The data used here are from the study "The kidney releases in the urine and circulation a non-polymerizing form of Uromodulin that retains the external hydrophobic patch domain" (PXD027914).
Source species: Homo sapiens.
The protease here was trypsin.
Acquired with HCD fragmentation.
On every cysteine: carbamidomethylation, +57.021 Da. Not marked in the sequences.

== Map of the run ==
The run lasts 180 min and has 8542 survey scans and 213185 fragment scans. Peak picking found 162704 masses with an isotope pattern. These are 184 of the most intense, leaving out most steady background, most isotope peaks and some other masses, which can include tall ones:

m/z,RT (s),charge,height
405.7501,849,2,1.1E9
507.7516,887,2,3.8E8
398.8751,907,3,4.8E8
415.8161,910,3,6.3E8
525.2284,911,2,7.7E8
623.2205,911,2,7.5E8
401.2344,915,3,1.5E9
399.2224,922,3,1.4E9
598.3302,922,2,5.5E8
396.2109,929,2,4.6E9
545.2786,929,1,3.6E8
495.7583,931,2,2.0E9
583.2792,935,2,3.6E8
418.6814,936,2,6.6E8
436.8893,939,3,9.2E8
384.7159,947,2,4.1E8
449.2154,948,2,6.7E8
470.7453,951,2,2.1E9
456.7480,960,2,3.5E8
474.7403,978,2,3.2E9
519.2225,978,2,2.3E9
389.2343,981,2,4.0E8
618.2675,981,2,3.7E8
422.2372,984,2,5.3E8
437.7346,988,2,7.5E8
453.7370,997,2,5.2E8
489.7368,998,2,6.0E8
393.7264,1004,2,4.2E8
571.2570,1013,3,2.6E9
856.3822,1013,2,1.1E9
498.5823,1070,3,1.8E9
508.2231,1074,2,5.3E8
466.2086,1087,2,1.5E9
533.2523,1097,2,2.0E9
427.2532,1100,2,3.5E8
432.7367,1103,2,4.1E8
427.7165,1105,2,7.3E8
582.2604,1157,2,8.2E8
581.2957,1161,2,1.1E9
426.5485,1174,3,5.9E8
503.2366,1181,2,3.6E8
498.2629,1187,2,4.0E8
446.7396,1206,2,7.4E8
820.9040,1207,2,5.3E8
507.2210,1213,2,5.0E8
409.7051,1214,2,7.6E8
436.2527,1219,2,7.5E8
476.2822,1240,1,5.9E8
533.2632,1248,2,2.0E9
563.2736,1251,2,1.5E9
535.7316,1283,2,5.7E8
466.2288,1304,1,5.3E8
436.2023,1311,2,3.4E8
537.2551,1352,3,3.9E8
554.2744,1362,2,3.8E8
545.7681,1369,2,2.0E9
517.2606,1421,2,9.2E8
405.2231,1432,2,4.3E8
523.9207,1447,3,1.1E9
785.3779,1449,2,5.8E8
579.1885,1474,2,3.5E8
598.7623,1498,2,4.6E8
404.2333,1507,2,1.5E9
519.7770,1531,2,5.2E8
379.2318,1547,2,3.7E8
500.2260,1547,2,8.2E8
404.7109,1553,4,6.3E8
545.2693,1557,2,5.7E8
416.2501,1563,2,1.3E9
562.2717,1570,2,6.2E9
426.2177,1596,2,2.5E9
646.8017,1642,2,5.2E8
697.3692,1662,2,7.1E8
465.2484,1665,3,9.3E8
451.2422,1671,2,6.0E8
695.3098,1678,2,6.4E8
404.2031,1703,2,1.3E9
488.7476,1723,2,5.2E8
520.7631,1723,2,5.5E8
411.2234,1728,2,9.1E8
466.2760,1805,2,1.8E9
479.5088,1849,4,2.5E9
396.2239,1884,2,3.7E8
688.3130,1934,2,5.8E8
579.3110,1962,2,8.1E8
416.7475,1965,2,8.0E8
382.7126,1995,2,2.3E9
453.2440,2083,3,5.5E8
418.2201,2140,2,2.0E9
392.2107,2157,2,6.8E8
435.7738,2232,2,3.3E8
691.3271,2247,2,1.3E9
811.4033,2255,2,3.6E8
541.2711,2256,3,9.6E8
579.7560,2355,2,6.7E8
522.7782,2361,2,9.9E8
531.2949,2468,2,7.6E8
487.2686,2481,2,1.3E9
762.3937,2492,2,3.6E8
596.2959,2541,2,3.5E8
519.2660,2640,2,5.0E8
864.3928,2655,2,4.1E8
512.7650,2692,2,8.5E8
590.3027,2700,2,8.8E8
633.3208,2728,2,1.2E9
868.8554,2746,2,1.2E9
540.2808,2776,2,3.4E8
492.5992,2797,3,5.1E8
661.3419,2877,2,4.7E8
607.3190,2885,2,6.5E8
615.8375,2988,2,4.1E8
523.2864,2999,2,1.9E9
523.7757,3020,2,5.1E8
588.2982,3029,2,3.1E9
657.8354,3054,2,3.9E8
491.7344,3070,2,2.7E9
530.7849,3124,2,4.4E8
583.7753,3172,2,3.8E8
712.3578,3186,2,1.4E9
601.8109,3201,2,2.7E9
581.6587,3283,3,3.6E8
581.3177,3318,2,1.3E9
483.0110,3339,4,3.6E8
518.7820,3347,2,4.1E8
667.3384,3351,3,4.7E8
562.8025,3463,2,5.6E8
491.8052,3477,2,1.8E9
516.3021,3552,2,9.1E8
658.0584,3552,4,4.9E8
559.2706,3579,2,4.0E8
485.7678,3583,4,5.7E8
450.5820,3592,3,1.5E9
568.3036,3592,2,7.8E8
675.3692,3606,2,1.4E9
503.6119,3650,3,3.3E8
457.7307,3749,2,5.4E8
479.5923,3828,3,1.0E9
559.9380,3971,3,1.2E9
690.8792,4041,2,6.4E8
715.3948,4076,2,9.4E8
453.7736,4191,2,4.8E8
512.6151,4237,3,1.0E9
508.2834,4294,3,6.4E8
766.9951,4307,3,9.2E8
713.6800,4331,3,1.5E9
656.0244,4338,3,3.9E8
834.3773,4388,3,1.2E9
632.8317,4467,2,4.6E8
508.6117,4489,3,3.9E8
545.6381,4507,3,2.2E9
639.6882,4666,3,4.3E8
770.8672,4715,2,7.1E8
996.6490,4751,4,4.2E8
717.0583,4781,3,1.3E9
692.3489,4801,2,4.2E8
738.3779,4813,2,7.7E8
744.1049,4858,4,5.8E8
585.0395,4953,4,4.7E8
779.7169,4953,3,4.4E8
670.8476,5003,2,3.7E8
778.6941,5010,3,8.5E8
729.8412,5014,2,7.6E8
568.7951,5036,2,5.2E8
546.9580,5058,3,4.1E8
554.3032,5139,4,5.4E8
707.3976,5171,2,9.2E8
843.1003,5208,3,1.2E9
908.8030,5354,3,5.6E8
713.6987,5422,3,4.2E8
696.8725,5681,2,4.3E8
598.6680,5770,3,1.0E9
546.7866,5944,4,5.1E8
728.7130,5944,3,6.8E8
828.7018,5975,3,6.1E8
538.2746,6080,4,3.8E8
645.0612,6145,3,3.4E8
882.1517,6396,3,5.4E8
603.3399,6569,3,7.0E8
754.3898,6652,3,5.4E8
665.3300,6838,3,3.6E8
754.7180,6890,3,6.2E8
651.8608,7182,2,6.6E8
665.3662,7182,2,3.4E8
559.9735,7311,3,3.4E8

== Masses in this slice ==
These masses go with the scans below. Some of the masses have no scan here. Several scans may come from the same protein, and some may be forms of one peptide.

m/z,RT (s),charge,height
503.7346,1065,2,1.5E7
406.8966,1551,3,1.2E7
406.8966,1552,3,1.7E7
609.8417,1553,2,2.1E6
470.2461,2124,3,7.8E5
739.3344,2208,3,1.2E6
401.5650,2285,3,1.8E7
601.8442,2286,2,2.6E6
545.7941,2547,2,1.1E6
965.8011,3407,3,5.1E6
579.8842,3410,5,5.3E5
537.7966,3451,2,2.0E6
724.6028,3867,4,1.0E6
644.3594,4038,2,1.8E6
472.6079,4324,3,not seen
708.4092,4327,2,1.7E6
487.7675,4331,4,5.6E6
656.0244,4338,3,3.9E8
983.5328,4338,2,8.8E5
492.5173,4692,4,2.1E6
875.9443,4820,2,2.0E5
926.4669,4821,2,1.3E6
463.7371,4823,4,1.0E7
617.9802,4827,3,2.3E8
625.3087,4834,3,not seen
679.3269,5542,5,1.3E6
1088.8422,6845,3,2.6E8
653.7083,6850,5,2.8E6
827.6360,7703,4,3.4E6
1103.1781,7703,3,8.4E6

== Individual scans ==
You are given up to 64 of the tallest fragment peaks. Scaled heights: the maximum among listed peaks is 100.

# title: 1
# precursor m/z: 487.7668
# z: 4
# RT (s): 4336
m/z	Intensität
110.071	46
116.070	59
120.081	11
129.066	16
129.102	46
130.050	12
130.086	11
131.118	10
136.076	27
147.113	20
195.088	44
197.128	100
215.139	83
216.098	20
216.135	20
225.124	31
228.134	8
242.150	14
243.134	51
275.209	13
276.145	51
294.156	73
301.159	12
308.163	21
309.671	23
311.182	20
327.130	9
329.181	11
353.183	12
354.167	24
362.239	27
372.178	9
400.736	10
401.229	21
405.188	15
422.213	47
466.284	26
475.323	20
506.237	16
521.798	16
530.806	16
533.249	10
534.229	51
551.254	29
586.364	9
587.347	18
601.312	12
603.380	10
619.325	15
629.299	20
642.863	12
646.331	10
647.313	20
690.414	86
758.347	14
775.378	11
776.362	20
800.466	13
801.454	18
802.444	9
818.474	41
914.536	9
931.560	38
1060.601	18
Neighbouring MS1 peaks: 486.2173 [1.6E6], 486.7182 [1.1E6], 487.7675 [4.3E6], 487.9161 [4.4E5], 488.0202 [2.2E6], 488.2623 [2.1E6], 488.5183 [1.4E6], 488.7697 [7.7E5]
Matched peaks: {"147.113": "y1", "275.209": "y2", "362.239": "y3", "475.323": "y4", "603.380": "y5", "690.414": "y6", "818.474": "y7", "931.560": "y8", "466.284": "y8(2+)", "1060.601": "y9", "530.806": "y9(2+)", "587.347": "y10(2+)", "642.863": "y11(2+)", "195.088": "b2", "294.156": "b3", "422.213": "b4", "551.254": "b5", "775.378": "b7", "601.312": "b16(3+)", "129.102": "y1-H2O", "130.086": "y1-NH3", "586.364": "y5-NH3", "800.466": "y7-H2O", "801.454": "y7-NH3", "400.736": "y7-H2O(2+)", "401.229": "y7-NH3(2+)", "914.536": "y8-NH3", "521.798": "y9-H2O(2+)", "276.145": "b3-H2O", "405.188": "b4-NH3", "533.249": "b5-H2O", "534.229": "b5-NH3", "646.331": "b6-H2O", "647.313": "b6-NH3", "758.347": "b7-NH3", "197.128": "internal LE[Dehydrated]-CO", "215.139": "internal EL-CO", "216.098": "internal QS", "216.135": "internal SK", "225.124": "internal LE[Dehydrated]", "228.134": "internal VQ", "242.150": "internal LQ", "243.134": "internal EL", "329.181": "internal LQS", "354.167": "internal ELE[Dehydrated]", "110.071": "imm(H)"}
Hits:
#1 HGVQELE[Dehydrated]IELQSQLSKK | strong
Source protein: Keratin, type I cytoskeletal 9 (KRT9, P35527) (or a close relative), a common contaminant

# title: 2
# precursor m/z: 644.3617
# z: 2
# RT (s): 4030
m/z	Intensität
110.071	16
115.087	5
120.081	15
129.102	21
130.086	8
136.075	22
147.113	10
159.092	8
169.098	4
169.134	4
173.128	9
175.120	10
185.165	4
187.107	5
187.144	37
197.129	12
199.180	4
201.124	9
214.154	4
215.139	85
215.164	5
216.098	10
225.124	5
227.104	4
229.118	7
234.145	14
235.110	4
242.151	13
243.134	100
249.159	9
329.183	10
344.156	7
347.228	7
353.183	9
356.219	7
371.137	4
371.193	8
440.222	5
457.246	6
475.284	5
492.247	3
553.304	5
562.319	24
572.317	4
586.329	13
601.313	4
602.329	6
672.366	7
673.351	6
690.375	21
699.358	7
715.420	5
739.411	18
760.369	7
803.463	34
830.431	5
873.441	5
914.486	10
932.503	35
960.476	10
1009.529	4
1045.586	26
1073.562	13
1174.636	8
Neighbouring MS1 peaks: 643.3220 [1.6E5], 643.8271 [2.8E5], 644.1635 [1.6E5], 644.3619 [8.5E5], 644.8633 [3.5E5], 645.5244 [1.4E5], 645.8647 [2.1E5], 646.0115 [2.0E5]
Matched peaks: {"147.113": "y1", "234.145": "y2", "347.228": "y3", "475.284": "y4", "562.319": "y5", "690.375": "y6", "803.463": "y7", "932.503": "y8", "1045.586": "y9", "1174.636": "y10", "243.134": "b2", "356.219": "b3", "129.102": "y1-H2O", "130.086": "y1-NH3", "672.366": "y6-H2O", "673.351": "y6-NH3", "914.486": "y8-H2O", "225.124": "b2-H2O", "215.139": "a2", "173.128": "internal LS-CO", "201.124": "internal LS", "214.154": "internal LQ-CO", "216.098": "internal QS", "242.151": "internal LQ", "329.183": "internal LQS", "344.156": "internal QSQ", "353.183": "internal ELQ-H2O", "371.193": "internal ELQ"}
Hits:
#1 LEIELQSQLSK | very strong
Source protein: Keratin, type I cytoskeletal 9 (KRT9, P35527) (or a close relative), a common contaminant

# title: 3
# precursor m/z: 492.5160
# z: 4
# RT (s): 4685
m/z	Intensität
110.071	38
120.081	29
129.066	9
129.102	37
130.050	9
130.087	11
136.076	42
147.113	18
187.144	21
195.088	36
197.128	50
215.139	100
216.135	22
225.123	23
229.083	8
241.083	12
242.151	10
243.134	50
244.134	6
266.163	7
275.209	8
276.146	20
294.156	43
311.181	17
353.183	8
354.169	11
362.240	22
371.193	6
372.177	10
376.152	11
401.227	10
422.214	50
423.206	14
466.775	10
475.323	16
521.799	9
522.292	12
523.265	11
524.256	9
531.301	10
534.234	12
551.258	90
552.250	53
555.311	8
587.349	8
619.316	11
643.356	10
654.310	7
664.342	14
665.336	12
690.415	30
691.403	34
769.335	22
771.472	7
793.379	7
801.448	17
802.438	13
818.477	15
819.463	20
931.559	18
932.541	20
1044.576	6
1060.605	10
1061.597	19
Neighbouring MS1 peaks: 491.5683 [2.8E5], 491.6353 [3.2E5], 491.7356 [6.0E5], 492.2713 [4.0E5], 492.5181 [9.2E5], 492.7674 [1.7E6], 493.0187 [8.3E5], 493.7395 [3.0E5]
Relative to scan 1, the neutral mass is about 19.00 Da heavier. The peaks in common include scan 1's b2, b3, b4, b5, y1, y2, y3 and y4.
Matched peaks: {"147.113": "y1", "275.209": "y2", "362.240": "y3", "475.323": "y4", "691.403": "y6", "819.463": "y7", "932.541": "y8", "466.775": "y8(2+)", "1061.597": "y9", "531.301": "y9(2+)", "195.088": "b2", "294.156": "b3", "422.214": "b4", "551.258": "b5", "664.342": "b6", "793.379": "b7", "129.102": "y1-H2O", "130.087": "y1-NH3", "587.349": "y5-NH3", "801.448": "y7-H2O", "802.438": "y7-NH3", "401.227": "y7-H2O(2+)", "522.292": "y9-H2O(2+)", "643.356": "y11-H2O(2+)", "276.146": "b3-H2O", "534.234": "b5-NH3", "266.163": "a3", "523.265": "a5", "215.139": "internal EL-CO", "216.135": "internal SK", "225.123": "internal EL-H2O", "242.151": "internal LQ", "243.134": "internal EL", "353.183": "internal QEL-H2O", "354.169": "internal ELE-H2O", "371.193": "internal QEL", "372.177": "internal ELE", "110.071": "imm(H)"}
Hits:
#1 HGVQELEIELQSQ[Deamidated]LSKK | moderate
#2 HGVQELEIELQ[Deamidated]SQLSKK | very weak
Source protein: Keratin, type I cytoskeletal 9 (KRT9, P35527) (or a close relative), a common contaminant

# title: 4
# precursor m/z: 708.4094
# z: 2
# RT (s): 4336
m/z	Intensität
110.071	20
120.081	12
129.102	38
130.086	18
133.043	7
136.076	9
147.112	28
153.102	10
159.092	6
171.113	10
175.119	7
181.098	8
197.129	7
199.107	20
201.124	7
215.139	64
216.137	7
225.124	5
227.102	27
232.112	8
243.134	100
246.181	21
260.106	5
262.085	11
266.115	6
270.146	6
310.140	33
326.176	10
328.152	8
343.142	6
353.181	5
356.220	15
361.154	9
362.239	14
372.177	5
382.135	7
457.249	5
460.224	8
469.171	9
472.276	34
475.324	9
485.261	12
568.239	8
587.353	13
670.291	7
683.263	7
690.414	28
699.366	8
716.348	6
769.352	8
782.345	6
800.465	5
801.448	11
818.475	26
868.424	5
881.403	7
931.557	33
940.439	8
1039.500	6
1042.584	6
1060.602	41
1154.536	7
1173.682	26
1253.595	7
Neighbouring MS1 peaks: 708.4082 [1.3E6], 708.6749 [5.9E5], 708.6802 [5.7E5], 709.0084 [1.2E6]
Compared with scan 2, this peptide measures about 128.10 Da heavier. Shared peaks include that scan's b2, b3 and y1. Shifted by that mass: scan 2's y2 to 362.239 (y3 here), y3 to 475.324 (y4 here), y5 to 690.414 (y6 here), y6 to 818.475 (y7 here), y7 to 931.557 (y8 here).
Matched peaks: {"147.112": "y1", "362.239": "y3", "475.324": "y4", "690.414": "y6", "818.475": "y7", "931.557": "y8", "1060.602": "y9", "1173.682": "y10", "587.353": "y10(2+)", "243.134": "b2", "356.220": "b3", "485.261": "b4", "129.102": "y1-H2O", "130.086": "y1-NH3", "800.465": "y7-H2O", "801.448": "y7-NH3", "1042.584": "y9-H2O", "225.124": "b2-H2O", "215.139": "a2", "201.124": "internal LS", "372.177": "internal EIE"}
Hits:
#1 LEIELQSQLSKK | very strong
Source protein: Keratin, type I cytoskeletal 9 (KRT9, P35527) (or a close relative), a common contaminant

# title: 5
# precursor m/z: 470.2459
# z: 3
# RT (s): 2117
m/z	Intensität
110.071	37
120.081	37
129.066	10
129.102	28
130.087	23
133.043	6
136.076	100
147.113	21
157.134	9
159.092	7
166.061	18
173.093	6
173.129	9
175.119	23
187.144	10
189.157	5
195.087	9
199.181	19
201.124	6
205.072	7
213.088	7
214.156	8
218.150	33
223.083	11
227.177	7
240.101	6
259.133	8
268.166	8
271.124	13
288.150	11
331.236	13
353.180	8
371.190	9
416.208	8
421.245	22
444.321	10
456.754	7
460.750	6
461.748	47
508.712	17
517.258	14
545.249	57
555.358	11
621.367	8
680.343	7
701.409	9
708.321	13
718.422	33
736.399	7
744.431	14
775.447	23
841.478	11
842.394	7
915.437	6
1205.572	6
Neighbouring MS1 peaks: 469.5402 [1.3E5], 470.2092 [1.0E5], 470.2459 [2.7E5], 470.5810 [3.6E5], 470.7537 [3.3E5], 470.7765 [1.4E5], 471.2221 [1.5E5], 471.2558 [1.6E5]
Matched peaks: {"147.113": "y1", "218.150": "y2", "331.236": "y3", "444.321": "y4", "701.409": "y6", "288.150": "b2", "416.208": "b3", "545.249": "b4", "708.321": "b5", "129.102": "y1-H2O", "130.087": "y1-NH3", "201.124": "y2-NH3", "555.358": "y5-NH3", "271.124": "b2-NH3", "517.258": "a4", "136.076": "imm(Y)"}
Hits:
#1 MRQEYEQLIAK | very strong
Source protein: Keratin, type I cytoskeletal 9 (KRT9, P35527) (or a close relative), a common contaminant

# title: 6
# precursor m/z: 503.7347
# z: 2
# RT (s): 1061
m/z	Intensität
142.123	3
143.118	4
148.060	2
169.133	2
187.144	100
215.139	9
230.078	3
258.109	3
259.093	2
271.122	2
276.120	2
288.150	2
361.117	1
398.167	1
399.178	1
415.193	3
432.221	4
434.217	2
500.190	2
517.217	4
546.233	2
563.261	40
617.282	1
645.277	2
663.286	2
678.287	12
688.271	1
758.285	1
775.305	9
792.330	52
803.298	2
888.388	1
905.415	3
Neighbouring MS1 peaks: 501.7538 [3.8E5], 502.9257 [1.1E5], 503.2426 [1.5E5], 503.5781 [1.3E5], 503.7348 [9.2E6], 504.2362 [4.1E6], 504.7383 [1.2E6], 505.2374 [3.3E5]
Matched peaks: {"148.060": "y1", "276.120": "y2", "432.221": "y3", "563.261": "y4", "678.287": "y5", "792.330": "y6", "905.415": "y7", "215.139": "b2", "258.109": "y2-H2O", "259.093": "y2-NH3", "415.193": "y3-NH3", "546.233": "y4-NH3", "775.305": "y6-NH3", "888.388": "y7-NH3", "187.144": "a2", "230.078": "internal ND", "288.150": "internal MR", "361.117": "internal NDM", "517.217": "internal NDMR"}
Hits:
#1 TLNDMRQE | very strong
Source protein: Keratin, type I cytoskeletal 9 (KRT9, P35527) (or a close relative), a common contaminant

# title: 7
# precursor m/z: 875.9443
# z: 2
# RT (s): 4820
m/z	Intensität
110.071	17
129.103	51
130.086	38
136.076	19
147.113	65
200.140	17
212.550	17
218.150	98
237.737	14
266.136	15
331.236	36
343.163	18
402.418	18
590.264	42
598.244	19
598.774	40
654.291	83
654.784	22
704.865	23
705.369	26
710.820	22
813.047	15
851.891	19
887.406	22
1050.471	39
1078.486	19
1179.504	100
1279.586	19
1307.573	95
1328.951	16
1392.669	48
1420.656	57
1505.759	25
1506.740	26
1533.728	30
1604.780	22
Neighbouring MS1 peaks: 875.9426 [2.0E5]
Compared with scan 5, the neutral mass is about 342.16 Da heavier. Shared peaks include that scan's y1, y2 and y3. Shifted by that mass: that scan's b4 to 887.406 (b7 here), b5 to 1050.471 (b8 here).
Matched peaks: {"147.113": "y1", "218.150": "y2", "331.236": "y3", "704.865": "y11(2+)", "343.163": "b3", "887.406": "b7", "1050.471": "b8", "1179.504": "b9", "590.264": "b9(2+)", "1307.573": "b10", "654.291": "b10(2+)", "1420.656": "b11", "710.820": "b11(2+)", "1533.728": "b12", "1604.780": "b13", "129.103": "y1-H2O", "130.086": "y1-NH3", "1505.759": "y12-H2O", "1506.740": "y12-NH3", "200.140": "a2", "1392.669": "a11", "136.076": "imm(Y)", "705.369": "y11(2+) M+1"}
Hits:
#1 LNDMRQEYEQLIAK | very strong
Source protein: Keratin, type I cytoskeletal 9 (KRT9, P35527) (or a close relative), a common contaminant

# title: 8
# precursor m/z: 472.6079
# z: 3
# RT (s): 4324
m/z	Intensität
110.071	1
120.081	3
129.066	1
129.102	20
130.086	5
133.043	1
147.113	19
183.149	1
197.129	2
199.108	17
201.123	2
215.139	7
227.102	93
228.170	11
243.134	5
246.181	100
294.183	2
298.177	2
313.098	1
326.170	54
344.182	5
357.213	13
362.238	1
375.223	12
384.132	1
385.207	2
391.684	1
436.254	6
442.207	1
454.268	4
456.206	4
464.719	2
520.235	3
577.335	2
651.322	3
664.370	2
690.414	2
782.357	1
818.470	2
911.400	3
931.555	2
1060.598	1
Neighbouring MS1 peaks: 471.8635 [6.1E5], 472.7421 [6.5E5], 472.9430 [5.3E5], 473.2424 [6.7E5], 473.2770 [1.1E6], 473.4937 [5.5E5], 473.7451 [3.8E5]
The same neutral mass as scan 4, at another charge and at about the same time. The peaks in common include scan 4's b2, y1, y3, y6, y7, y8 and y9.
Matched peaks: {"147.113": "y1", "362.238": "y3", "690.414": "y6", "818.470": "y7", "931.555": "y8", "1060.598": "y9", "243.134": "b2", "129.102": "y1-H2O", "130.086": "y1-NH3", "215.139": "a2"}
Hits:
#1 LEIELQSQLSKK | strong
Source protein: Keratin, type I cytoskeletal 9 (KRT9, P35527) (or a close relative), a common contaminant

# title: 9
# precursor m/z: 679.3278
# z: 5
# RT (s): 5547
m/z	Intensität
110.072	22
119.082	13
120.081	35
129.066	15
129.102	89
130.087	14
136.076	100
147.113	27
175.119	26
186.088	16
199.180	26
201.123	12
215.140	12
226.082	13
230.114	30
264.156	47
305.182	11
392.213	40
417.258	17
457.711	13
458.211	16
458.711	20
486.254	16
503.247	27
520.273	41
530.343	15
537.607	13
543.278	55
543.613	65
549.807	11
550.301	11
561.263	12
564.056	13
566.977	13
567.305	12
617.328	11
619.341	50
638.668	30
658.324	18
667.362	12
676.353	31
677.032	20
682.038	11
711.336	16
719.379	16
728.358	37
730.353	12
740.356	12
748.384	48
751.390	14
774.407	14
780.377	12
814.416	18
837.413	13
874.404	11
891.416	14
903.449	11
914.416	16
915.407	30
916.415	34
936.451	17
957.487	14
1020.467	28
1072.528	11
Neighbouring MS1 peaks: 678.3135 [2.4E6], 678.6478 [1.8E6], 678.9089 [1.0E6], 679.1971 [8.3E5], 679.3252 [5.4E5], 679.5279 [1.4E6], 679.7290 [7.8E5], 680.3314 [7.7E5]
Matched peaks: {"147.113": "y1", "305.182": "y3", "392.213": "y4", "520.273": "y5", "619.341": "y6", "748.384": "y7", "780.377": "y15(2+)", "1072.528": "y20(2+)", "486.254": "b4", "728.358": "b6", "891.416": "b7", "1020.467": "b8", "561.263": "b9(2+)", "129.102": "y1-H2O", "130.087": "y1-NH3", "201.123": "y2-NH3", "503.247": "y5-NH3", "711.336": "b6-NH3", "874.404": "b7-NH3", "110.072": "imm(H)", "136.076": "imm(Y)"}
Hits:
#1 KDIENQYETQITQIEHEVSSSGQEVQSSAK | strong
Source protein: Keratin, type I cytoskeletal 9 (KRT9, P35527) (or a close relative), a common contaminant

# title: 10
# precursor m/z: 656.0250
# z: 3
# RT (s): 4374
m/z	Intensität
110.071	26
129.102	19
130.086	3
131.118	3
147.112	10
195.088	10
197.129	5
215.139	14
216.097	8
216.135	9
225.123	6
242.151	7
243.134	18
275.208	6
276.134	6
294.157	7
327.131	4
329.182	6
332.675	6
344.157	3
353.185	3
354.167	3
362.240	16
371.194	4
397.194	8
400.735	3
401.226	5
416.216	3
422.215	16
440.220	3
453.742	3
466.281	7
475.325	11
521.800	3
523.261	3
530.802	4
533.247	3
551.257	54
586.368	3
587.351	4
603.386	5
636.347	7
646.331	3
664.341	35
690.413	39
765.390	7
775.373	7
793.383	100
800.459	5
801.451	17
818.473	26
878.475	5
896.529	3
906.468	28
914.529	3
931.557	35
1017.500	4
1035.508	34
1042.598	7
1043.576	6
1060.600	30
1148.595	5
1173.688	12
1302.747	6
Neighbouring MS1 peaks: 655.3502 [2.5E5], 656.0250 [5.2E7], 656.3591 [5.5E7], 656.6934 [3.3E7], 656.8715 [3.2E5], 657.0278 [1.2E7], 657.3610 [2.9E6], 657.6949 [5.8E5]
Compared with scan 1, the neutral mass is about 18.02 Da heavier. The peaks in common include scan 1's y5, y6, y7, y8, y8(2+), y9, y9(2+) and y10(2+). Moved by the same mass: scan 1's b7 to 793.383.
Matched peaks: {"147.112": "y1", "275.208": "y2", "362.240": "y3", "475.325": "y4", "603.386": "y5", "690.413": "y6", "818.473": "y7", "931.557": "y8", "466.281": "y8(2+)", "1060.600": "y9", "530.802": "y9(2+)", "1173.688": "y10", "587.351": "y10(2+)", "195.088": "b2", "294.157": "b3", "422.215": "b4", "551.257": "b5", "276.134": "b5(2+)", "664.341": "b6", "332.675": "b6(2+)", "793.383": "b7", "397.194": "b7(2+)", "906.468": "b8", "453.742": "b8(2+)", "1035.508": "b9", "1148.595": "b10", "129.102": "y1-H2O", "130.086": "y1-NH3", "800.459": "y7-H2O", "801.451": "y7-NH3", "400.735": "y7-H2O(2+)", "401.226": "y7-NH3(2+)", "914.529": "y8-NH3", "1042.598": "y9-H2O", "1043.576": "y9-NH3", "521.800": "y9-H2O(2+)", "533.247": "b5-H2O", "646.331": "b6-H2O", "775.373": "b7-H2O", "1017.500": "b9-H2O", "523.261": "a5", "636.347": "a6", "765.390": "a7", "878.475": "a8", "215.139": "internal EL-CO", "216.097": "internal QS", "216.135": "internal SK", "225.123": "internal EL-H2O", "242.151": "internal LQ", "243.134": "internal EL", "329.182": "internal LQS", "344.157": "internal QSQ", "353.185": "internal QEL-H2O", "371.194": "internal QEL", "416.216": "internal SQLS", "110.071": "imm(H)"}
Hits:
#1 HGVQELEIELQSQLSKK | very strong
Source protein: Keratin, type I cytoskeletal 9 (KRT9, P35527) (or a close relative), a common contaminant

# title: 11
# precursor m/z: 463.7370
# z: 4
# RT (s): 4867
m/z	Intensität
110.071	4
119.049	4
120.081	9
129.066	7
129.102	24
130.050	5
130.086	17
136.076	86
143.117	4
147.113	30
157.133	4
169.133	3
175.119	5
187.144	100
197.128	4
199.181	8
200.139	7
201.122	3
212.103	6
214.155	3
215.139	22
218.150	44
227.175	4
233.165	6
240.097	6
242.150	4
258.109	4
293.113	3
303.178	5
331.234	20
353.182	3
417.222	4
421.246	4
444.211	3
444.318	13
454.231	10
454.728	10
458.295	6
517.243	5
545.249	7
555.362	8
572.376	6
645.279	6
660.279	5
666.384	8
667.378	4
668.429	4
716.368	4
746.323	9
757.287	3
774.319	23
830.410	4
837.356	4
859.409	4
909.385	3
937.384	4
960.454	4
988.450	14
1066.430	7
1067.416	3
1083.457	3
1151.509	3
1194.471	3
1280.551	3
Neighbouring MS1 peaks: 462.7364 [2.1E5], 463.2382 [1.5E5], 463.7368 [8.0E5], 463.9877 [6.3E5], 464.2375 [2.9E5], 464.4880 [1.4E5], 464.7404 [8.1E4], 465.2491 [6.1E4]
Relative to scan 7, the neutral mass is about 101.04 Da heavier. Recurring here: that scan's y1, y2 and y3. Shifted by that mass: scan 7's b3 to 444.211 (b4 here), b7 to 988.450 (b8 here), b8 to 1151.509 (b9 here), b9 to 1280.551 (b10 here).
Matched peaks: {"147.113": "y1", "218.150": "y2", "331.234": "y3", "444.318": "y4", "572.376": "y5", "215.139": "b2", "444.211": "b4", "859.409": "b7", "988.450": "b8", "1151.509": "b9", "1280.551": "b10", "129.102": "y1-H2O", "130.086": "y1-NH3", "200.139": "y2-H2O", "201.122": "y2-NH3", "197.128": "b2-H2O", "187.144": "a2", "960.454": "a8", "199.181": "internal LI-CO", "214.155": "internal QL-CO", "227.175": "internal LI", "240.097": "internal QE-H2O", "242.150": "internal QL", "258.109": "internal QE", "293.113": "internal EY", "545.249": "internal MRQE", "136.076": "imm(Y)"}
Hits:
#1 TLNDMRQEYEQLIAK | very strong
Source protein: Keratin, type I cytoskeletal 9 (KRT9, P35527) (or a close relative), a common contaminant

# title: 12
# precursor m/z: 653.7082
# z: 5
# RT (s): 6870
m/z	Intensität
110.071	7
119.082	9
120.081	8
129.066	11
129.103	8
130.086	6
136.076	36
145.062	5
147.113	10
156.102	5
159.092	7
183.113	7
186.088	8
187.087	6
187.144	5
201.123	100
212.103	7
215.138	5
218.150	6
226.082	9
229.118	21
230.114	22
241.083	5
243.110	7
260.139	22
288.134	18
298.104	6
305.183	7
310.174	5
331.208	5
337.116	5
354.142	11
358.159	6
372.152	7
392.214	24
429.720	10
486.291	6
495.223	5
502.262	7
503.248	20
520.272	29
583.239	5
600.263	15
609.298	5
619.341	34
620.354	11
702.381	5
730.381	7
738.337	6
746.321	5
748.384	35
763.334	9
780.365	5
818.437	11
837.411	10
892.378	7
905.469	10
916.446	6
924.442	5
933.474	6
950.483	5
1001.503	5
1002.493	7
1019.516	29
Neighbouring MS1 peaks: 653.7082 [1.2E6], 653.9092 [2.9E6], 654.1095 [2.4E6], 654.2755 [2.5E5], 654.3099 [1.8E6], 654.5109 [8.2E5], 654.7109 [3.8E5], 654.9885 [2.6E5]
Compared with scan 9, the neutral mass is about 128.10 Da lighter. Shared peaks include that scan's y1, y3, y4, y5, y6, y7 and y15(2+). Shifted by that mass: scan 9's b4 to 358.159 (b3 here), b6 to 600.263 (b5 here), b7 to 763.334 (b6 here), b8 to 892.378 (b7 here).
Matched peaks: {"147.113": "y1", "218.150": "y2", "305.183": "y3", "392.214": "y4", "520.272": "y5", "619.341": "y6", "310.174": "y6(2+)", "748.384": "y7", "933.474": "y9", "780.365": "y15(2+)", "229.118": "b2", "358.159": "b3", "600.263": "b5", "763.334": "b6", "892.378": "b7", "129.103": "y1-H2O", "130.086": "y1-NH3", "502.262": "y5-H2O", "503.248": "y5-NH3", "730.381": "y7-H2O", "429.720": "y8-H2O(2+)", "916.446": "y9-NH3", "1002.493": "y10-H2O", "583.239": "b5-NH3", "201.123": "a2", "145.062": "internal SG", "186.088": "internal GQ", "187.144": "internal IT-CO", "212.103": "internal TQ-H2O", "215.138": "internal IT", "230.114": "internal TQ", "243.110": "internal NQ", "354.142": "internal ENQ-H2O", "372.152": "internal ENQ", "495.223": "internal EHEV", "110.071": "imm(H)", "136.076": "imm(Y)"}
Hits:
#1 DIENQYETQITQIEHEVSSSGQEVQSSAK | very strong
Source protein: Keratin, type I cytoskeletal 9 (KRT9, P35527) (or a close relative), a common contaminant

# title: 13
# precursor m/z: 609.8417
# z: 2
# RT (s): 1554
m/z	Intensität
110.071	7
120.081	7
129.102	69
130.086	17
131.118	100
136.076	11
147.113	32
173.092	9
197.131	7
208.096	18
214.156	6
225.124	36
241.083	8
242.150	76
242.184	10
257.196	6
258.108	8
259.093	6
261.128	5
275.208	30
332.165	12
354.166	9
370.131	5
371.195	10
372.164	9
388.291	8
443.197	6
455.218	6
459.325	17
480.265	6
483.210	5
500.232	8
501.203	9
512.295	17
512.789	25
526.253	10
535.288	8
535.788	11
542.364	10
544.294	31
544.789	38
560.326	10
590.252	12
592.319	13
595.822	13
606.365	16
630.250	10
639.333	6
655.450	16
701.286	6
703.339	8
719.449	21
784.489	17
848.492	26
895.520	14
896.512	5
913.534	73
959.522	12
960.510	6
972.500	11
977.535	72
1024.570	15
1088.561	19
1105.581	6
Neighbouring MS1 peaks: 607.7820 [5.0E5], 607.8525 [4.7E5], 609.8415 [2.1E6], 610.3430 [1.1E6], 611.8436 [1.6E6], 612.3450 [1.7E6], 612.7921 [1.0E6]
Matched peaks: {"147.113": "y1", "275.208": "y2", "388.291": "y3", "459.325": "y4", "606.365": "y5", "719.449": "y6", "848.492": "y7", "977.535": "y8", "242.150": "b2", "371.195": "b3", "500.232": "b4", "129.102": "y1-H2O", "130.086": "y1-NH3", "257.196": "y2-H2O", "542.364": "y5-CH4SO", "655.450": "y6-CH4SO", "784.489": "y7-CH4SO", "913.534": "y8-CH4SO", "959.522": "y8-H2O", "960.510": "y8-NH3", "480.265": "y8-H2O(2+)", "1088.561": "y9-NH3", "544.294": "y9-H2O(2+)", "544.789": "y9-NH3(2+)", "225.124": "b2-NH3", "354.166": "b3-NH3", "483.210": "b4-NH3", "214.156": "a2", "241.083": "internal EE-H2O", "242.184": "internal LK", "258.108": "internal QE", "259.093": "internal EE", "261.128": "internal LM[Oxidation]", "332.165": "internal LM[Oxidation]A"}
Hits:
#1 LQEELM[Oxidation]ALKK | very strong
Source protein: Keratin, type I cytoskeletal 9 (KRT9, P35527) (or a close relative), a common contaminant

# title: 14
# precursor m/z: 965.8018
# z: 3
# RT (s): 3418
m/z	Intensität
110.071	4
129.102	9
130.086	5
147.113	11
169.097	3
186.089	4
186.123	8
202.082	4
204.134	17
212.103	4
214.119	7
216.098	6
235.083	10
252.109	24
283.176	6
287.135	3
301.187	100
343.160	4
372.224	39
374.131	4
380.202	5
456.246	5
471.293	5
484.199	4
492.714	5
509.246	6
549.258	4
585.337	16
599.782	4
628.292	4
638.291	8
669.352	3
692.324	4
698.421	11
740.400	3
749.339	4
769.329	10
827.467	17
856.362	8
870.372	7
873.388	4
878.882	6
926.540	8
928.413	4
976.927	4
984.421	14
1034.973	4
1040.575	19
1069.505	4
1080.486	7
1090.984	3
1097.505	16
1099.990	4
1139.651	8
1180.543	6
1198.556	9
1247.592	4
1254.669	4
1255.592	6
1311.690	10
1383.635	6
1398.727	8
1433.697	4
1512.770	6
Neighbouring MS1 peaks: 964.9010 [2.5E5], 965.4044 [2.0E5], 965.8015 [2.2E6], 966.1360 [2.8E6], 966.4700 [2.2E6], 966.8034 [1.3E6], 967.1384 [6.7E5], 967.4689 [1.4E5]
Matched peaks: {"147.113": "y1", "204.134": "y2", "301.187": "y3", "372.224": "y4", "471.293": "y5", "585.337": "y6", "698.421": "y7", "827.467": "y8", "926.540": "y9", "1040.575": "y10", "1139.651": "y11", "1254.669": "y12", "1311.690": "y13", "1398.727": "y14", "1512.770": "y15", "252.109": "b2", "380.202": "b3", "509.246": "b4", "638.291": "b5", "769.329": "b6", "856.362": "b7", "984.421": "b8", "492.714": "b8(2+)", "1097.505": "b9", "549.258": "b9(2+)", "1198.556": "b10", "599.782": "b10(2+)", "628.292": "b11(2+)", "1383.635": "b12", "692.324": "b12(2+)", "749.339": "b13(2+)", "878.882": "b16(2+)", "928.413": "b17(2+)", "1034.973": "b19(2+)", "129.102": "y1-H2O", "130.086": "y1-NH3", "186.123": "y2-H2O", "283.176": "y3-H2O", "235.083": "b2-NH3", "484.199": "b8-NH3(2+)", "1080.486": "b9-NH3", "1180.543": "b10-H2O", "870.372": "b16-NH3(2+)", "976.927": "b18-NH3(2+)", "1090.984": "b20-NH3(2+)", "1069.505": "a9", "169.097": "internal AP", "186.089": "internal GQ", "202.082": "internal NS", "214.119": "internal VN", "216.098": "internal SQ", "287.135": "internal TGQ", "343.160": "internal NVE", "374.131": "internal NSGD", "456.246": "internal NVEI", "110.071": "imm(H)"}
Hits:
#1 NHKEEMSQLTGQNSGDVNVEINVAPGK | very strong
Source protein: Keratin, type I cytoskeletal 9 (KRT9, P35527) (or a close relative), a common contaminant

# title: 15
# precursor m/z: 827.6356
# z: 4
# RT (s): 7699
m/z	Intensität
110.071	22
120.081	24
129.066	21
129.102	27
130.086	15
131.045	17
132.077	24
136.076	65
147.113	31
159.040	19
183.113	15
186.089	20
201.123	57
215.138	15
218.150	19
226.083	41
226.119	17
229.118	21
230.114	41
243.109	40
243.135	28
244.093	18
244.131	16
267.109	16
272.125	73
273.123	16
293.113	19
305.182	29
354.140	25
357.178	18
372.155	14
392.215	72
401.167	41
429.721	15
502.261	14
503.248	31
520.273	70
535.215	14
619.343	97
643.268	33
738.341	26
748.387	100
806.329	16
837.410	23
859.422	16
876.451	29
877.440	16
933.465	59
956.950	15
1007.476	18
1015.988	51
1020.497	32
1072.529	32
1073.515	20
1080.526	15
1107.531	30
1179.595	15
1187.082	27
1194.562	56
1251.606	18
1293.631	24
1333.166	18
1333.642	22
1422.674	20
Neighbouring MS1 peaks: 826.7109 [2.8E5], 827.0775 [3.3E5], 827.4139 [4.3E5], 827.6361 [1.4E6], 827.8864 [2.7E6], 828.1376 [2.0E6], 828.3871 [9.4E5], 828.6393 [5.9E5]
Relative to scan 12, this peptide measures about 43.01 Da heavier. Shared peaks include that scan's y1, y2, y3, y4, y5, y6, y7 and y9. Moved by the same mass: that scan's b2 to 272.125, b3 to 401.167, b5 to 643.268, b6 to 806.329.
Matched peaks: {"147.113": "y1", "218.150": "y2", "305.182": "y3", "392.215": "y4", "520.273": "y5", "619.343": "y6", "748.387": "y7", "876.451": "y8", "933.465": "y9", "1020.497": "y10", "1107.531": "y11", "1194.562": "y12", "1293.631": "y13", "1422.674": "y14", "1015.988": "y19(2+)", "1072.529": "y20(2+)", "1187.082": "y22(2+)", "1251.606": "y23(2+)", "159.040": "b1", "272.125": "b2", "401.167": "b3", "643.268": "b5", "806.329": "b6", "129.102": "y1-H2O", "130.086": "y1-NH3", "201.123": "y2-NH3", "502.261": "y5-H2O", "503.248": "y5-NH3", "859.422": "y8-NH3", "429.721": "y8-H2O(2+)", "956.950": "y18-NH3(2+)", "1007.476": "y19-NH3(2+)", "131.045": "a1", "244.131": "a2", "186.089": "internal GQ", "215.138": "internal IT", "226.083": "internal EN-H2O", "229.118": "internal EV", "230.114": "internal TQ", "243.109": "internal NQ", "243.135": "internal IE", "244.093": "internal EN", "267.109": "internal EH", "293.113": "internal YE", "354.140": "internal ENQ-H2O", "357.178": "internal IEN", "372.155": "internal ENQ", "535.215": "internal ENQY", "110.071": "imm(H)", "136.076": "imm(Y)"}
Hits:
#1 [Carbamyl]-DIENQYETQITQIEHEVSSSGQEVQSSAK | strong
Source protein: Keratin, type I cytoskeletal 9 (KRT9, P35527) (or a close relative), a common contaminant

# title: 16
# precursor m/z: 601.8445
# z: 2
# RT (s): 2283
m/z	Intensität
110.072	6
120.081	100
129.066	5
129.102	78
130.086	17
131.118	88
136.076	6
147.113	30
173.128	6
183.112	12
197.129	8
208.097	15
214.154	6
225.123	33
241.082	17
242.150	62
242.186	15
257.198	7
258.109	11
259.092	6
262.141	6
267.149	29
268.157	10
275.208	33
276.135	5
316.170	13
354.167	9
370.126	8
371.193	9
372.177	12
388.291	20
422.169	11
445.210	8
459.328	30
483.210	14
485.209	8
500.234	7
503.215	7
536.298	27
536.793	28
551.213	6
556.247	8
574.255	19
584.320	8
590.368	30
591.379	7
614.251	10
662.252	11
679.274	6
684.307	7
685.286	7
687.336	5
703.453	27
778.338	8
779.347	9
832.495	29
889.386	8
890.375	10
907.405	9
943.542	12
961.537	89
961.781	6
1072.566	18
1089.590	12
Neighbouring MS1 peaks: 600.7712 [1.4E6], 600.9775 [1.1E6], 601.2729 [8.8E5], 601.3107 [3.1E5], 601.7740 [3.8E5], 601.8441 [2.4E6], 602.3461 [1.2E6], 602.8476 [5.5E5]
Against scan 13, this peptide measures about 15.99 Da lighter. Recurring here: scan 13's b2, b3, b4, y1, y2, y3 and y4. Moved by the same mass: that scan's y5 to 590.368, y6 to 703.453, y7 to 832.495, y8 to 961.537.
Matched peaks: {"147.113": "y1", "275.208": "y2", "388.291": "y3", "459.328": "y4", "590.368": "y5", "703.453": "y6", "832.495": "y7", "961.537": "y8", "1089.590": "y9", "242.150": "b2", "371.193": "b3", "500.234": "b4", "129.102": "y1-H2O", "130.086": "y1-NH3", "257.198": "y2-H2O", "1072.566": "y9-NH3", "536.298": "y9-H2O(2+)", "536.793": "y9-NH3(2+)", "225.123": "b2-NH3", "354.167": "b3-NH3", "483.210": "b4-NH3", "214.154": "a2", "241.082": "internal EE-H2O", "242.186": "internal LK", "258.109": "internal QE", "259.092": "internal EE", "316.170": "internal LMA", "372.177": "internal EEL", "445.210": "internal ELMA", "503.215": "internal EELM"}
Hits:
#1 LQEELMALKK | very strong
Source protein: Keratin, type I cytoskeletal 9 (KRT9, P35527) (or a close relative), a common contaminant

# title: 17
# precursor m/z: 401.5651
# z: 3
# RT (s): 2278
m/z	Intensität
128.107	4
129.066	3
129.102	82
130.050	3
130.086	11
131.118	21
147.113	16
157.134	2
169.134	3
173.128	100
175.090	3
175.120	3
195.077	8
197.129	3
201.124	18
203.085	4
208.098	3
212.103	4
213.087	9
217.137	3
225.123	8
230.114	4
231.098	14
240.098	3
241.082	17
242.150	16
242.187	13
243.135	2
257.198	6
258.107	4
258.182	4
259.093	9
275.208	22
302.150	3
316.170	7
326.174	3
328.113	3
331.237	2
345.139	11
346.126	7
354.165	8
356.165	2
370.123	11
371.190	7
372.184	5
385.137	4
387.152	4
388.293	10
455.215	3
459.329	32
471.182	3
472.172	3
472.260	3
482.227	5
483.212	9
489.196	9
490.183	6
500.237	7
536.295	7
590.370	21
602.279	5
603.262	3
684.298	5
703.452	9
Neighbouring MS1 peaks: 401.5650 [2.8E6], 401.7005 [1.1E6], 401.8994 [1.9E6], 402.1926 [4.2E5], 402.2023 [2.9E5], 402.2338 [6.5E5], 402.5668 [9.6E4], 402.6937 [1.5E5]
The same neutral mass as scan 16, at another charge and at about the same time. Shared peaks include scan 16's b3, b4, y1, y2, y3, y4, y5 and y6.
Matched peaks: {"147.113": "y1", "275.208": "y2", "388.293": "y3", "459.329": "y4", "590.370": "y5", "703.452": "y6", "242.150": "b2", "371.190": "b3", "500.237": "b4", "129.102": "y1-H2O", "130.086": "y1-NH3", "257.198": "y2-H2O", "258.182": "y2-NH3", "536.295": "y9-H2O(2+)", "225.123": "b2-NH3", "354.165": "b3-NH3", "482.227": "b4-H2O", "483.212": "b4-NH3", "316.170": "internal LMA", "387.152": "internal QEE"}
Hits:
#1 LQEELMALKK | very strong
Source protein: Keratin, type I cytoskeletal 9 (KRT9, P35527) (or a close relative), a common contaminant

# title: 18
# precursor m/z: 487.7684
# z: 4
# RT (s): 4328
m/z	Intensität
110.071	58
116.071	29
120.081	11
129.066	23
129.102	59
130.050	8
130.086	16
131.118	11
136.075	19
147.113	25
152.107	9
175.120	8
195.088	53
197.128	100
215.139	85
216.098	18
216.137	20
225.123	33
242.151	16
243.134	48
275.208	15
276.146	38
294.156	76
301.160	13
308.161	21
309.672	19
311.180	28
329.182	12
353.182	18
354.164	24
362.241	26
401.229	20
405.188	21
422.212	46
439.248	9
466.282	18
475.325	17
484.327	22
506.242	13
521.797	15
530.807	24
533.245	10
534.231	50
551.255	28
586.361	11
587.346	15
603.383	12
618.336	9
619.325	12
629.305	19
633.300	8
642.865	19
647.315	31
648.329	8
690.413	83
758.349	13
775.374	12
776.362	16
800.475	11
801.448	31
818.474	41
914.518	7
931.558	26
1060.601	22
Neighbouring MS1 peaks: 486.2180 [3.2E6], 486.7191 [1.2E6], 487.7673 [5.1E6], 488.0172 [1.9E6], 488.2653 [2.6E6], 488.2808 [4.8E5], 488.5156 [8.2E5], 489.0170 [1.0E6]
Same precursor as scan 1 and at about the same time. Recurring here: that scan's y6, y7, y8, y8(2+), y9, y9(2+), y10(2+) and y11(2+).
Matched peaks: {"147.113": "y1", "275.208": "y2", "362.241": "y3", "475.325": "y4", "603.383": "y5", "690.413": "y6", "818.474": "y7", "931.558": "y8", "466.282": "y8(2+)", "1060.601": "y9", "530.807": "y9(2+)", "587.346": "y10(2+)", "642.865": "y11(2+)", "439.248": "y15(4+)", "195.088": "b2", "294.156": "b3", "422.212": "b4", "551.255": "b5", "775.374": "b7", "129.102": "y1-H2O", "130.086": "y1-NH3", "586.361": "y5-NH3", "801.448": "y7-NH3", "401.229": "y7-NH3(2+)", "521.797": "y9-H2O(2+)", "276.146": "b3-H2O", "405.188": "b4-NH3", "533.245": "b5-H2O", "534.231": "b5-NH3", "647.315": "b6-NH3", "758.349": "b7-NH3", "197.128": "internal LE[Dehydrated]-CO", "215.139": "internal EL-CO", "216.098": "internal QS", "225.123": "internal LE[Dehydrated]", "242.151": "internal LQ", "243.134": "internal EL", "329.182": "internal LQS", "354.164": "internal ELE[Dehydrated]", "110.071": "imm(H)"}
Hits:
#1 HGVQELE[Dehydrated]IELQSQLSKK | strong
Source protein: Keratin, type I cytoskeletal 9 (KRT9, P35527) (or a close relative), a common contaminant

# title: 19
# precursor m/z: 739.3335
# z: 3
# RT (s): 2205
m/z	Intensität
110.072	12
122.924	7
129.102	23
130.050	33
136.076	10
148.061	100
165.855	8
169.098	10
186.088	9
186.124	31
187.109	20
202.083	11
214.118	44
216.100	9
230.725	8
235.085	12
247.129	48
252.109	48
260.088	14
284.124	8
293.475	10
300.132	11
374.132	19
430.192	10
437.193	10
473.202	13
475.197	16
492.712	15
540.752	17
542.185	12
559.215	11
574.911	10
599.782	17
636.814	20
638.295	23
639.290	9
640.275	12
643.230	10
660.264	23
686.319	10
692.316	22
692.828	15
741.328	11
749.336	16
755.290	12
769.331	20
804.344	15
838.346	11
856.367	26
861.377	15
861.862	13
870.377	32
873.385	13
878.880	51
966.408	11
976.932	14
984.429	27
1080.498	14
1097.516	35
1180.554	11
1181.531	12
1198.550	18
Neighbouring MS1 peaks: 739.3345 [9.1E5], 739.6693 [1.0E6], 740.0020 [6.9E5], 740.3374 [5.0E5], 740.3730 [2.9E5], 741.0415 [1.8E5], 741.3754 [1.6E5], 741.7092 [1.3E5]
Compared with scan 14, the neutral mass is about 679.40 Da lighter. The peaks in common include that scan's b8, b8(2+), b9, b10, b10(2+), b12(2+), b13(2+) and b16(2+). Shifted by that mass: that scan's y8 to 148.061 (y1 here), y9 to 247.129 (y2 here).
Matched peaks: {"148.061": "y1", "247.129": "y2", "252.109": "b2", "638.295": "b5", "769.331": "b6", "856.367": "b7", "984.429": "b8", "492.712": "b8(2+)", "1097.516": "b9", "1198.550": "b10", "599.782": "b10(2+)", "692.316": "b12(2+)", "749.336": "b13(2+)", "878.880": "b16(2+)", "130.050": "y1-H2O", "235.085": "b2-NH3", "838.346": "b7-H2O", "966.408": "b8-H2O", "1080.498": "b9-NH3", "540.752": "b9-NH3(2+)", "1180.554": "b10-H2O", "1181.531": "b10-NH3", "870.377": "b16-NH3(2+)", "976.932": "b18-NH3(2+)", "186.088": "internal GQ", "186.124": "internal VN-CO", "202.083": "internal NS", "214.118": "internal VN", "216.100": "internal SQ", "260.088": "internal SGD", "300.132": "internal GQN", "374.132": "internal NSGD", "110.072": "imm(H)"}
Hits:
#1 NHKEEMSQLTGQNSGDVNVE | very strong
Source protein: Keratin, type I cytoskeletal 9 (KRT9, P35527) (or a close relative), a common contaminant

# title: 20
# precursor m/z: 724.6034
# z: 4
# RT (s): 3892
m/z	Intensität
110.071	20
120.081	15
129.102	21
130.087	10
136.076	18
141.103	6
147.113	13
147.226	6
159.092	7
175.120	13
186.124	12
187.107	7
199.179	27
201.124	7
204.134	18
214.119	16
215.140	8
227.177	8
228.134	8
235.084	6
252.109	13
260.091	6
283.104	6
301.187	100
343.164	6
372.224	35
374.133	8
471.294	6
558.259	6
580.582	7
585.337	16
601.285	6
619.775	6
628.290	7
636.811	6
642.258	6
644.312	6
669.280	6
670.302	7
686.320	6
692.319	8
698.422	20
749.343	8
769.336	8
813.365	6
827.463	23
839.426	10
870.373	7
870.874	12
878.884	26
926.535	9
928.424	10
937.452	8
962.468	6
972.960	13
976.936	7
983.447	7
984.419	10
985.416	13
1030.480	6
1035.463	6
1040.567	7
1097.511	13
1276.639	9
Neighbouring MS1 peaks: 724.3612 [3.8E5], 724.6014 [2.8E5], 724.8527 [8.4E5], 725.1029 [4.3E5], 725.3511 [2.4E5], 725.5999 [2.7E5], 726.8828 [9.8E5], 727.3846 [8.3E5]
Same neutral mass as scan 14, at another charge, but 8 min later. Recurring here: scan 14's y3, y4, y5, y6, y7, y8, y9 and y10.
Matched peaks: {"147.113": "y1", "204.134": "y2", "301.187": "y3", "372.224": "y4", "471.294": "y5", "585.337": "y6", "698.422": "y7", "827.463": "y8", "926.535": "y9", "1040.567": "y10", "252.109": "b2", "769.336": "b6", "984.419": "b8", "1097.511": "b9", "628.290": "b11(2+)", "692.319": "b12(2+)", "749.343": "b13(2+)", "878.884": "b16(2+)", "928.424": "b17(2+)", "129.102": "y1-H2O", "130.087": "y1-NH3", "186.124": "y2-H2O", "187.107": "y2-NH3", "235.084": "b2-NH3", "619.775": "b11-NH3(2+)", "870.373": "b16-NH3(2+)", "976.936": "b18-NH3(2+)", "214.119": "internal VN", "215.140": "internal LT", "228.134": "internal IN", "260.091": "internal SGD", "343.164": "internal NVE", "374.133": "internal NSGD", "110.071": "imm(H)", "870.874": "b16-NH3(2+) M+1"}
Hits:
#1 NHKEEMSQLTGQNSGDVNVEINVAPGK | very strong
Source protein: Keratin, type I cytoskeletal 9 (KRT9, P35527) (or a close relative), a common contaminant

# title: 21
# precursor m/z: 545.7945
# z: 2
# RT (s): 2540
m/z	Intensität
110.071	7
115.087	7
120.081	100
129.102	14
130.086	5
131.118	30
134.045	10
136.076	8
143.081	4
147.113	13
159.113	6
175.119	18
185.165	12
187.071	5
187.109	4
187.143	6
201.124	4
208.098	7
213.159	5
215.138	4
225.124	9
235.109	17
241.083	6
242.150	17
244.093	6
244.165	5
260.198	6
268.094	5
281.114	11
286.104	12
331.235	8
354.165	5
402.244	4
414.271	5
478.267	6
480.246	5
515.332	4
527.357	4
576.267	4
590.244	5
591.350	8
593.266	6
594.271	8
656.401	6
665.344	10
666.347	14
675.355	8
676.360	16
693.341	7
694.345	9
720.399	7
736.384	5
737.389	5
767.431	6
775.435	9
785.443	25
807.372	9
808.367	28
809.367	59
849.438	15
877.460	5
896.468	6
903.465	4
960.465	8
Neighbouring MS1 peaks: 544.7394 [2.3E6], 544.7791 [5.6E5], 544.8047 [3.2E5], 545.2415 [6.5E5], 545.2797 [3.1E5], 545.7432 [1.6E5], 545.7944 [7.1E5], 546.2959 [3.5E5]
Against scan 13, the neutral mass is about 128.09 Da lighter. The peaks in common include scan 13's b2 and y1. Moved by the same mass: scan 13's y3 to 260.198 (y2 here), y4 to 331.235 (y3 here), y5 to 478.267 (y4 here), y6 to 591.350 (y5 here), y7 to 720.399 (y6 here).
Matched peaks: {"147.113": "y1", "260.198": "y2", "331.235": "y3", "478.267": "y4", "591.350": "y5", "720.399": "y6", "849.438": "y7", "242.150": "b2", "129.102": "y1-H2O", "130.086": "y1-NH3", "414.271": "y4-CH4SO", "527.357": "y5-CH4SO", "656.401": "y6-CH4SO", "785.443": "y7-CH4SO", "960.465": "y8-NH3", "480.246": "y8-H2O(2+)", "225.124": "b2-NH3", "354.165": "b3-NH3"}
Hits:
#1 LQEELM[Oxidation]ALK | very strong
Source protein: Keratin, type I cytoskeletal 9 (KRT9, P35527) (or a close relative), a common contaminant

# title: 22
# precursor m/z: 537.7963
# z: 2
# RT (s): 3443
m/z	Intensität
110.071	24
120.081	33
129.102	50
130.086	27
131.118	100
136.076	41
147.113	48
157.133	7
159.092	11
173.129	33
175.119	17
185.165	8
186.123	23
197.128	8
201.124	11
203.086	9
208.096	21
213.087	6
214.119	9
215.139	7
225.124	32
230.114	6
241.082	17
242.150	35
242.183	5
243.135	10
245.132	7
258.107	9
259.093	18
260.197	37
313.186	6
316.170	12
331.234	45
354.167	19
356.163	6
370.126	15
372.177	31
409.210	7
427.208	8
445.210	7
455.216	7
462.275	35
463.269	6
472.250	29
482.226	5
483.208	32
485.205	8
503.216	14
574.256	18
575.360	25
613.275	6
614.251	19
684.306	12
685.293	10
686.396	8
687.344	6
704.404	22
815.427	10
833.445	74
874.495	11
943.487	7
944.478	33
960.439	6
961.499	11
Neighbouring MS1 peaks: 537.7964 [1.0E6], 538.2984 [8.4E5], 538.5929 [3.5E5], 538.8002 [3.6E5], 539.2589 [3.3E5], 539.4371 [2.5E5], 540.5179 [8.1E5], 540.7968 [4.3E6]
Compared with scan 21, the neutral mass is about 16.00 Da lighter. Recurring here: that scan's b2, y1, y2 and y3. Moved by the same mass: scan 21's y4 to 462.275, y5 to 575.360, y6 to 704.404, y7 to 833.445.
Matched peaks: {"147.113": "y1", "260.197": "y2", "331.234": "y3", "462.275": "y4", "575.360": "y5", "704.404": "y6", "833.445": "y7", "961.499": "y8", "242.150": "b2", "129.102": "y1-H2O", "130.086": "y1-NH3", "686.396": "y6-H2O", "815.427": "y7-H2O", "943.487": "y8-H2O", "944.478": "y8-NH3", "472.250": "y8-H2O(2+)", "225.124": "b2-NH3", "354.167": "b3-NH3", "482.226": "b4-H2O", "483.208": "b4-NH3", "203.086": "internal MA", "215.139": "internal EL-CO", "230.114": "internal QE-CO", "241.082": "internal EE-H2O", "243.135": "internal EL", "245.132": "internal LM", "258.107": "internal QE", "259.093": "internal EE", "316.170": "internal LMA", "372.177": "internal EEL", "445.210": "internal ELMA", "503.216": "internal EELM"}
Hits:
#1 LQEELMALK | very strong
Source protein: Keratin, type I cytoskeletal 9 (KRT9, P35527) (or a close relative), a common contaminant

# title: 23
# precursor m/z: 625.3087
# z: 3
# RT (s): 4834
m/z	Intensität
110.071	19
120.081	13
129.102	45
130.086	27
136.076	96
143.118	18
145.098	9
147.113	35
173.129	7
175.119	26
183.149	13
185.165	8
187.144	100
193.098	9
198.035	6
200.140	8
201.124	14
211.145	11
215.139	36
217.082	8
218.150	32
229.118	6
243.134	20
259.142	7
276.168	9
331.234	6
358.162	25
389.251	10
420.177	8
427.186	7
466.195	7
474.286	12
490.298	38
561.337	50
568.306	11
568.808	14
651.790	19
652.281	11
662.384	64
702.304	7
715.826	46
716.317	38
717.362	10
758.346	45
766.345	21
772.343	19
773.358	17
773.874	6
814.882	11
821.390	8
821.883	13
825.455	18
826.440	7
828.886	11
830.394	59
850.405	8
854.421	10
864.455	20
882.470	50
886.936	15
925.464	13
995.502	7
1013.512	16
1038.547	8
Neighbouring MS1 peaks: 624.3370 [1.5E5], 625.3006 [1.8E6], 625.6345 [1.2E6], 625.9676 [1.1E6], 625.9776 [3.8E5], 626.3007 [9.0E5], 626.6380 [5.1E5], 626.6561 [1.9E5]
Matched peaks: {"175.119": "y1", "276.168": "y2", "389.251": "y3", "490.298": "y4", "561.337": "y5", "662.384": "y6", "825.455": "y7", "882.470": "y8", "1013.512": "y9", "243.134": "b2", "259.142": "y2-NH3", "864.455": "y8-H2O", "995.502": "y9-H2O", "215.139": "a2", "136.076": "imm(Y)"}
Hits:
#1 LENLSSSEMGYTATLTR picked at isotope +1 | strong
Source protein: Lysosomal alpha-glucosidase (GAA, P10253)

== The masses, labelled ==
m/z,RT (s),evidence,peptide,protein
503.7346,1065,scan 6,TLNDMRQE,"KRT9 (or a close relative), a contaminant"
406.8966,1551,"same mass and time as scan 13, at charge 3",LQEELM[Oxidation]ALKK,"KRT9 (or a close relative), a contaminant"
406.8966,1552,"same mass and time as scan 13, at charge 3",LQEELM[Oxidation]ALKK,"KRT9 (or a close relative), a contaminant"
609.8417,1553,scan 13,LQEELM[Oxidation]ALKK,"KRT9 (or a close relative), a contaminant"
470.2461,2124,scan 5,MRQEYEQLIAK,"KRT9 (or a close relative), a contaminant"
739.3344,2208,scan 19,NHKEEMSQLTGQNSGDVNVE,"KRT9 (or a close relative), a contaminant"
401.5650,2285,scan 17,LQEELMALKK,"KRT9 (or a close relative), a contaminant"
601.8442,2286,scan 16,LQEELMALKK,"KRT9 (or a close relative), a contaminant"
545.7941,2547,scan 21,LQEELM[Oxidation]ALK,"KRT9 (or a close relative), a contaminant"
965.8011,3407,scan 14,NHKEEMSQLTGQNSGDVNVEINVAPGK,"KRT9 (or a close relative), a contaminant"
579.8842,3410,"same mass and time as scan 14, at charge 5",NHKEEMSQLTGQNSGDVNVEINVAPGK,"KRT9 (or a close relative), a contaminant"
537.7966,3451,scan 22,LQEELMALK,"KRT9 (or a close relative), a contaminant"
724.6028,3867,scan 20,NHKEEMSQLTGQNSGDVNVEINVAPGK,"KRT9 (or a close relative), a contaminant"
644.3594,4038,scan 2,LEIELQSQLSK,"KRT9 (or a close relative), a contaminant"
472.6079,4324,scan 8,LEIELQSQLSKK,"KRT9 (or a close relative), a contaminant"
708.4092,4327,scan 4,LEIELQSQLSKK,"KRT9 (or a close relative), a contaminant"
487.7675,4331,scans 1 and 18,HGVQELE[Dehydrated]IELQSQLSKK,"KRT9 (or a close relative), a contaminant"
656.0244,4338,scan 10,HGVQELEIELQSQLSKK,"KRT9 (or a close relative), a contaminant"
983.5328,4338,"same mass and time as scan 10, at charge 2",HGVQELEIELQSQLSKK,"KRT9 (or a close relative), a contaminant"
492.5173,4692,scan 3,HGVQELEIELQSQ[Deamidated]LSKK (site uncertain),"KRT9 (or a close relative), a contaminant"
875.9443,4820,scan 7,LNDMRQEYEQLIAK,"KRT9 (or a close relative), a contaminant"
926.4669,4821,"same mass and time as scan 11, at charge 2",TLNDMRQEYEQLIAK,"KRT9 (or a close relative), a contaminant"
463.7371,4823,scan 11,TLNDMRQEYEQLIAK,"KRT9 (or a close relative), a contaminant"
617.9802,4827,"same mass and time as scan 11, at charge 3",TLNDMRQEYEQLIAK,"KRT9 (or a close relative), a contaminant"
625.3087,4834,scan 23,LENLSSSEMGYTATLTR picked at isotope +1,GAA
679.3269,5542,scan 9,KDIENQYETQITQIEHEVSSSGQEVQSSAK,"KRT9 (or a close relative), a contaminant"
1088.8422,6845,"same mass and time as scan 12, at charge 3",DIENQYETQITQIEHEVSSSGQEVQSSAK,"KRT9 (or a close relative), a contaminant"
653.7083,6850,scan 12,DIENQYETQITQIEHEVSSSGQEVQSSAK,"KRT9 (or a close relative), a contaminant"
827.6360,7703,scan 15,[Carbamyl]-DIENQYETQITQIEHEVSSSGQEVQSSAK,"KRT9 (or a close relative), a contaminant"
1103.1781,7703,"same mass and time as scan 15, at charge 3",[Carbamyl]-DIENQYETQITQIEHEVSSSGQEVQSSAK,"KRT9 (or a close relative), a contaminant"

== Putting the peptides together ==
- Scans 1, 2, 3, 4, 5, 6, 7, 8, 9, 10, 11, 12, 13, 14, 15, 16, 17, 18, 19, 20, 21 and 22: 13 peptides of Keratin, type I cytoskeletal 9 (KRT9, P35527), a common contaminant. These scans cover residues 281-317, 322-336, 339-368 and 375-391 of its 623 residues.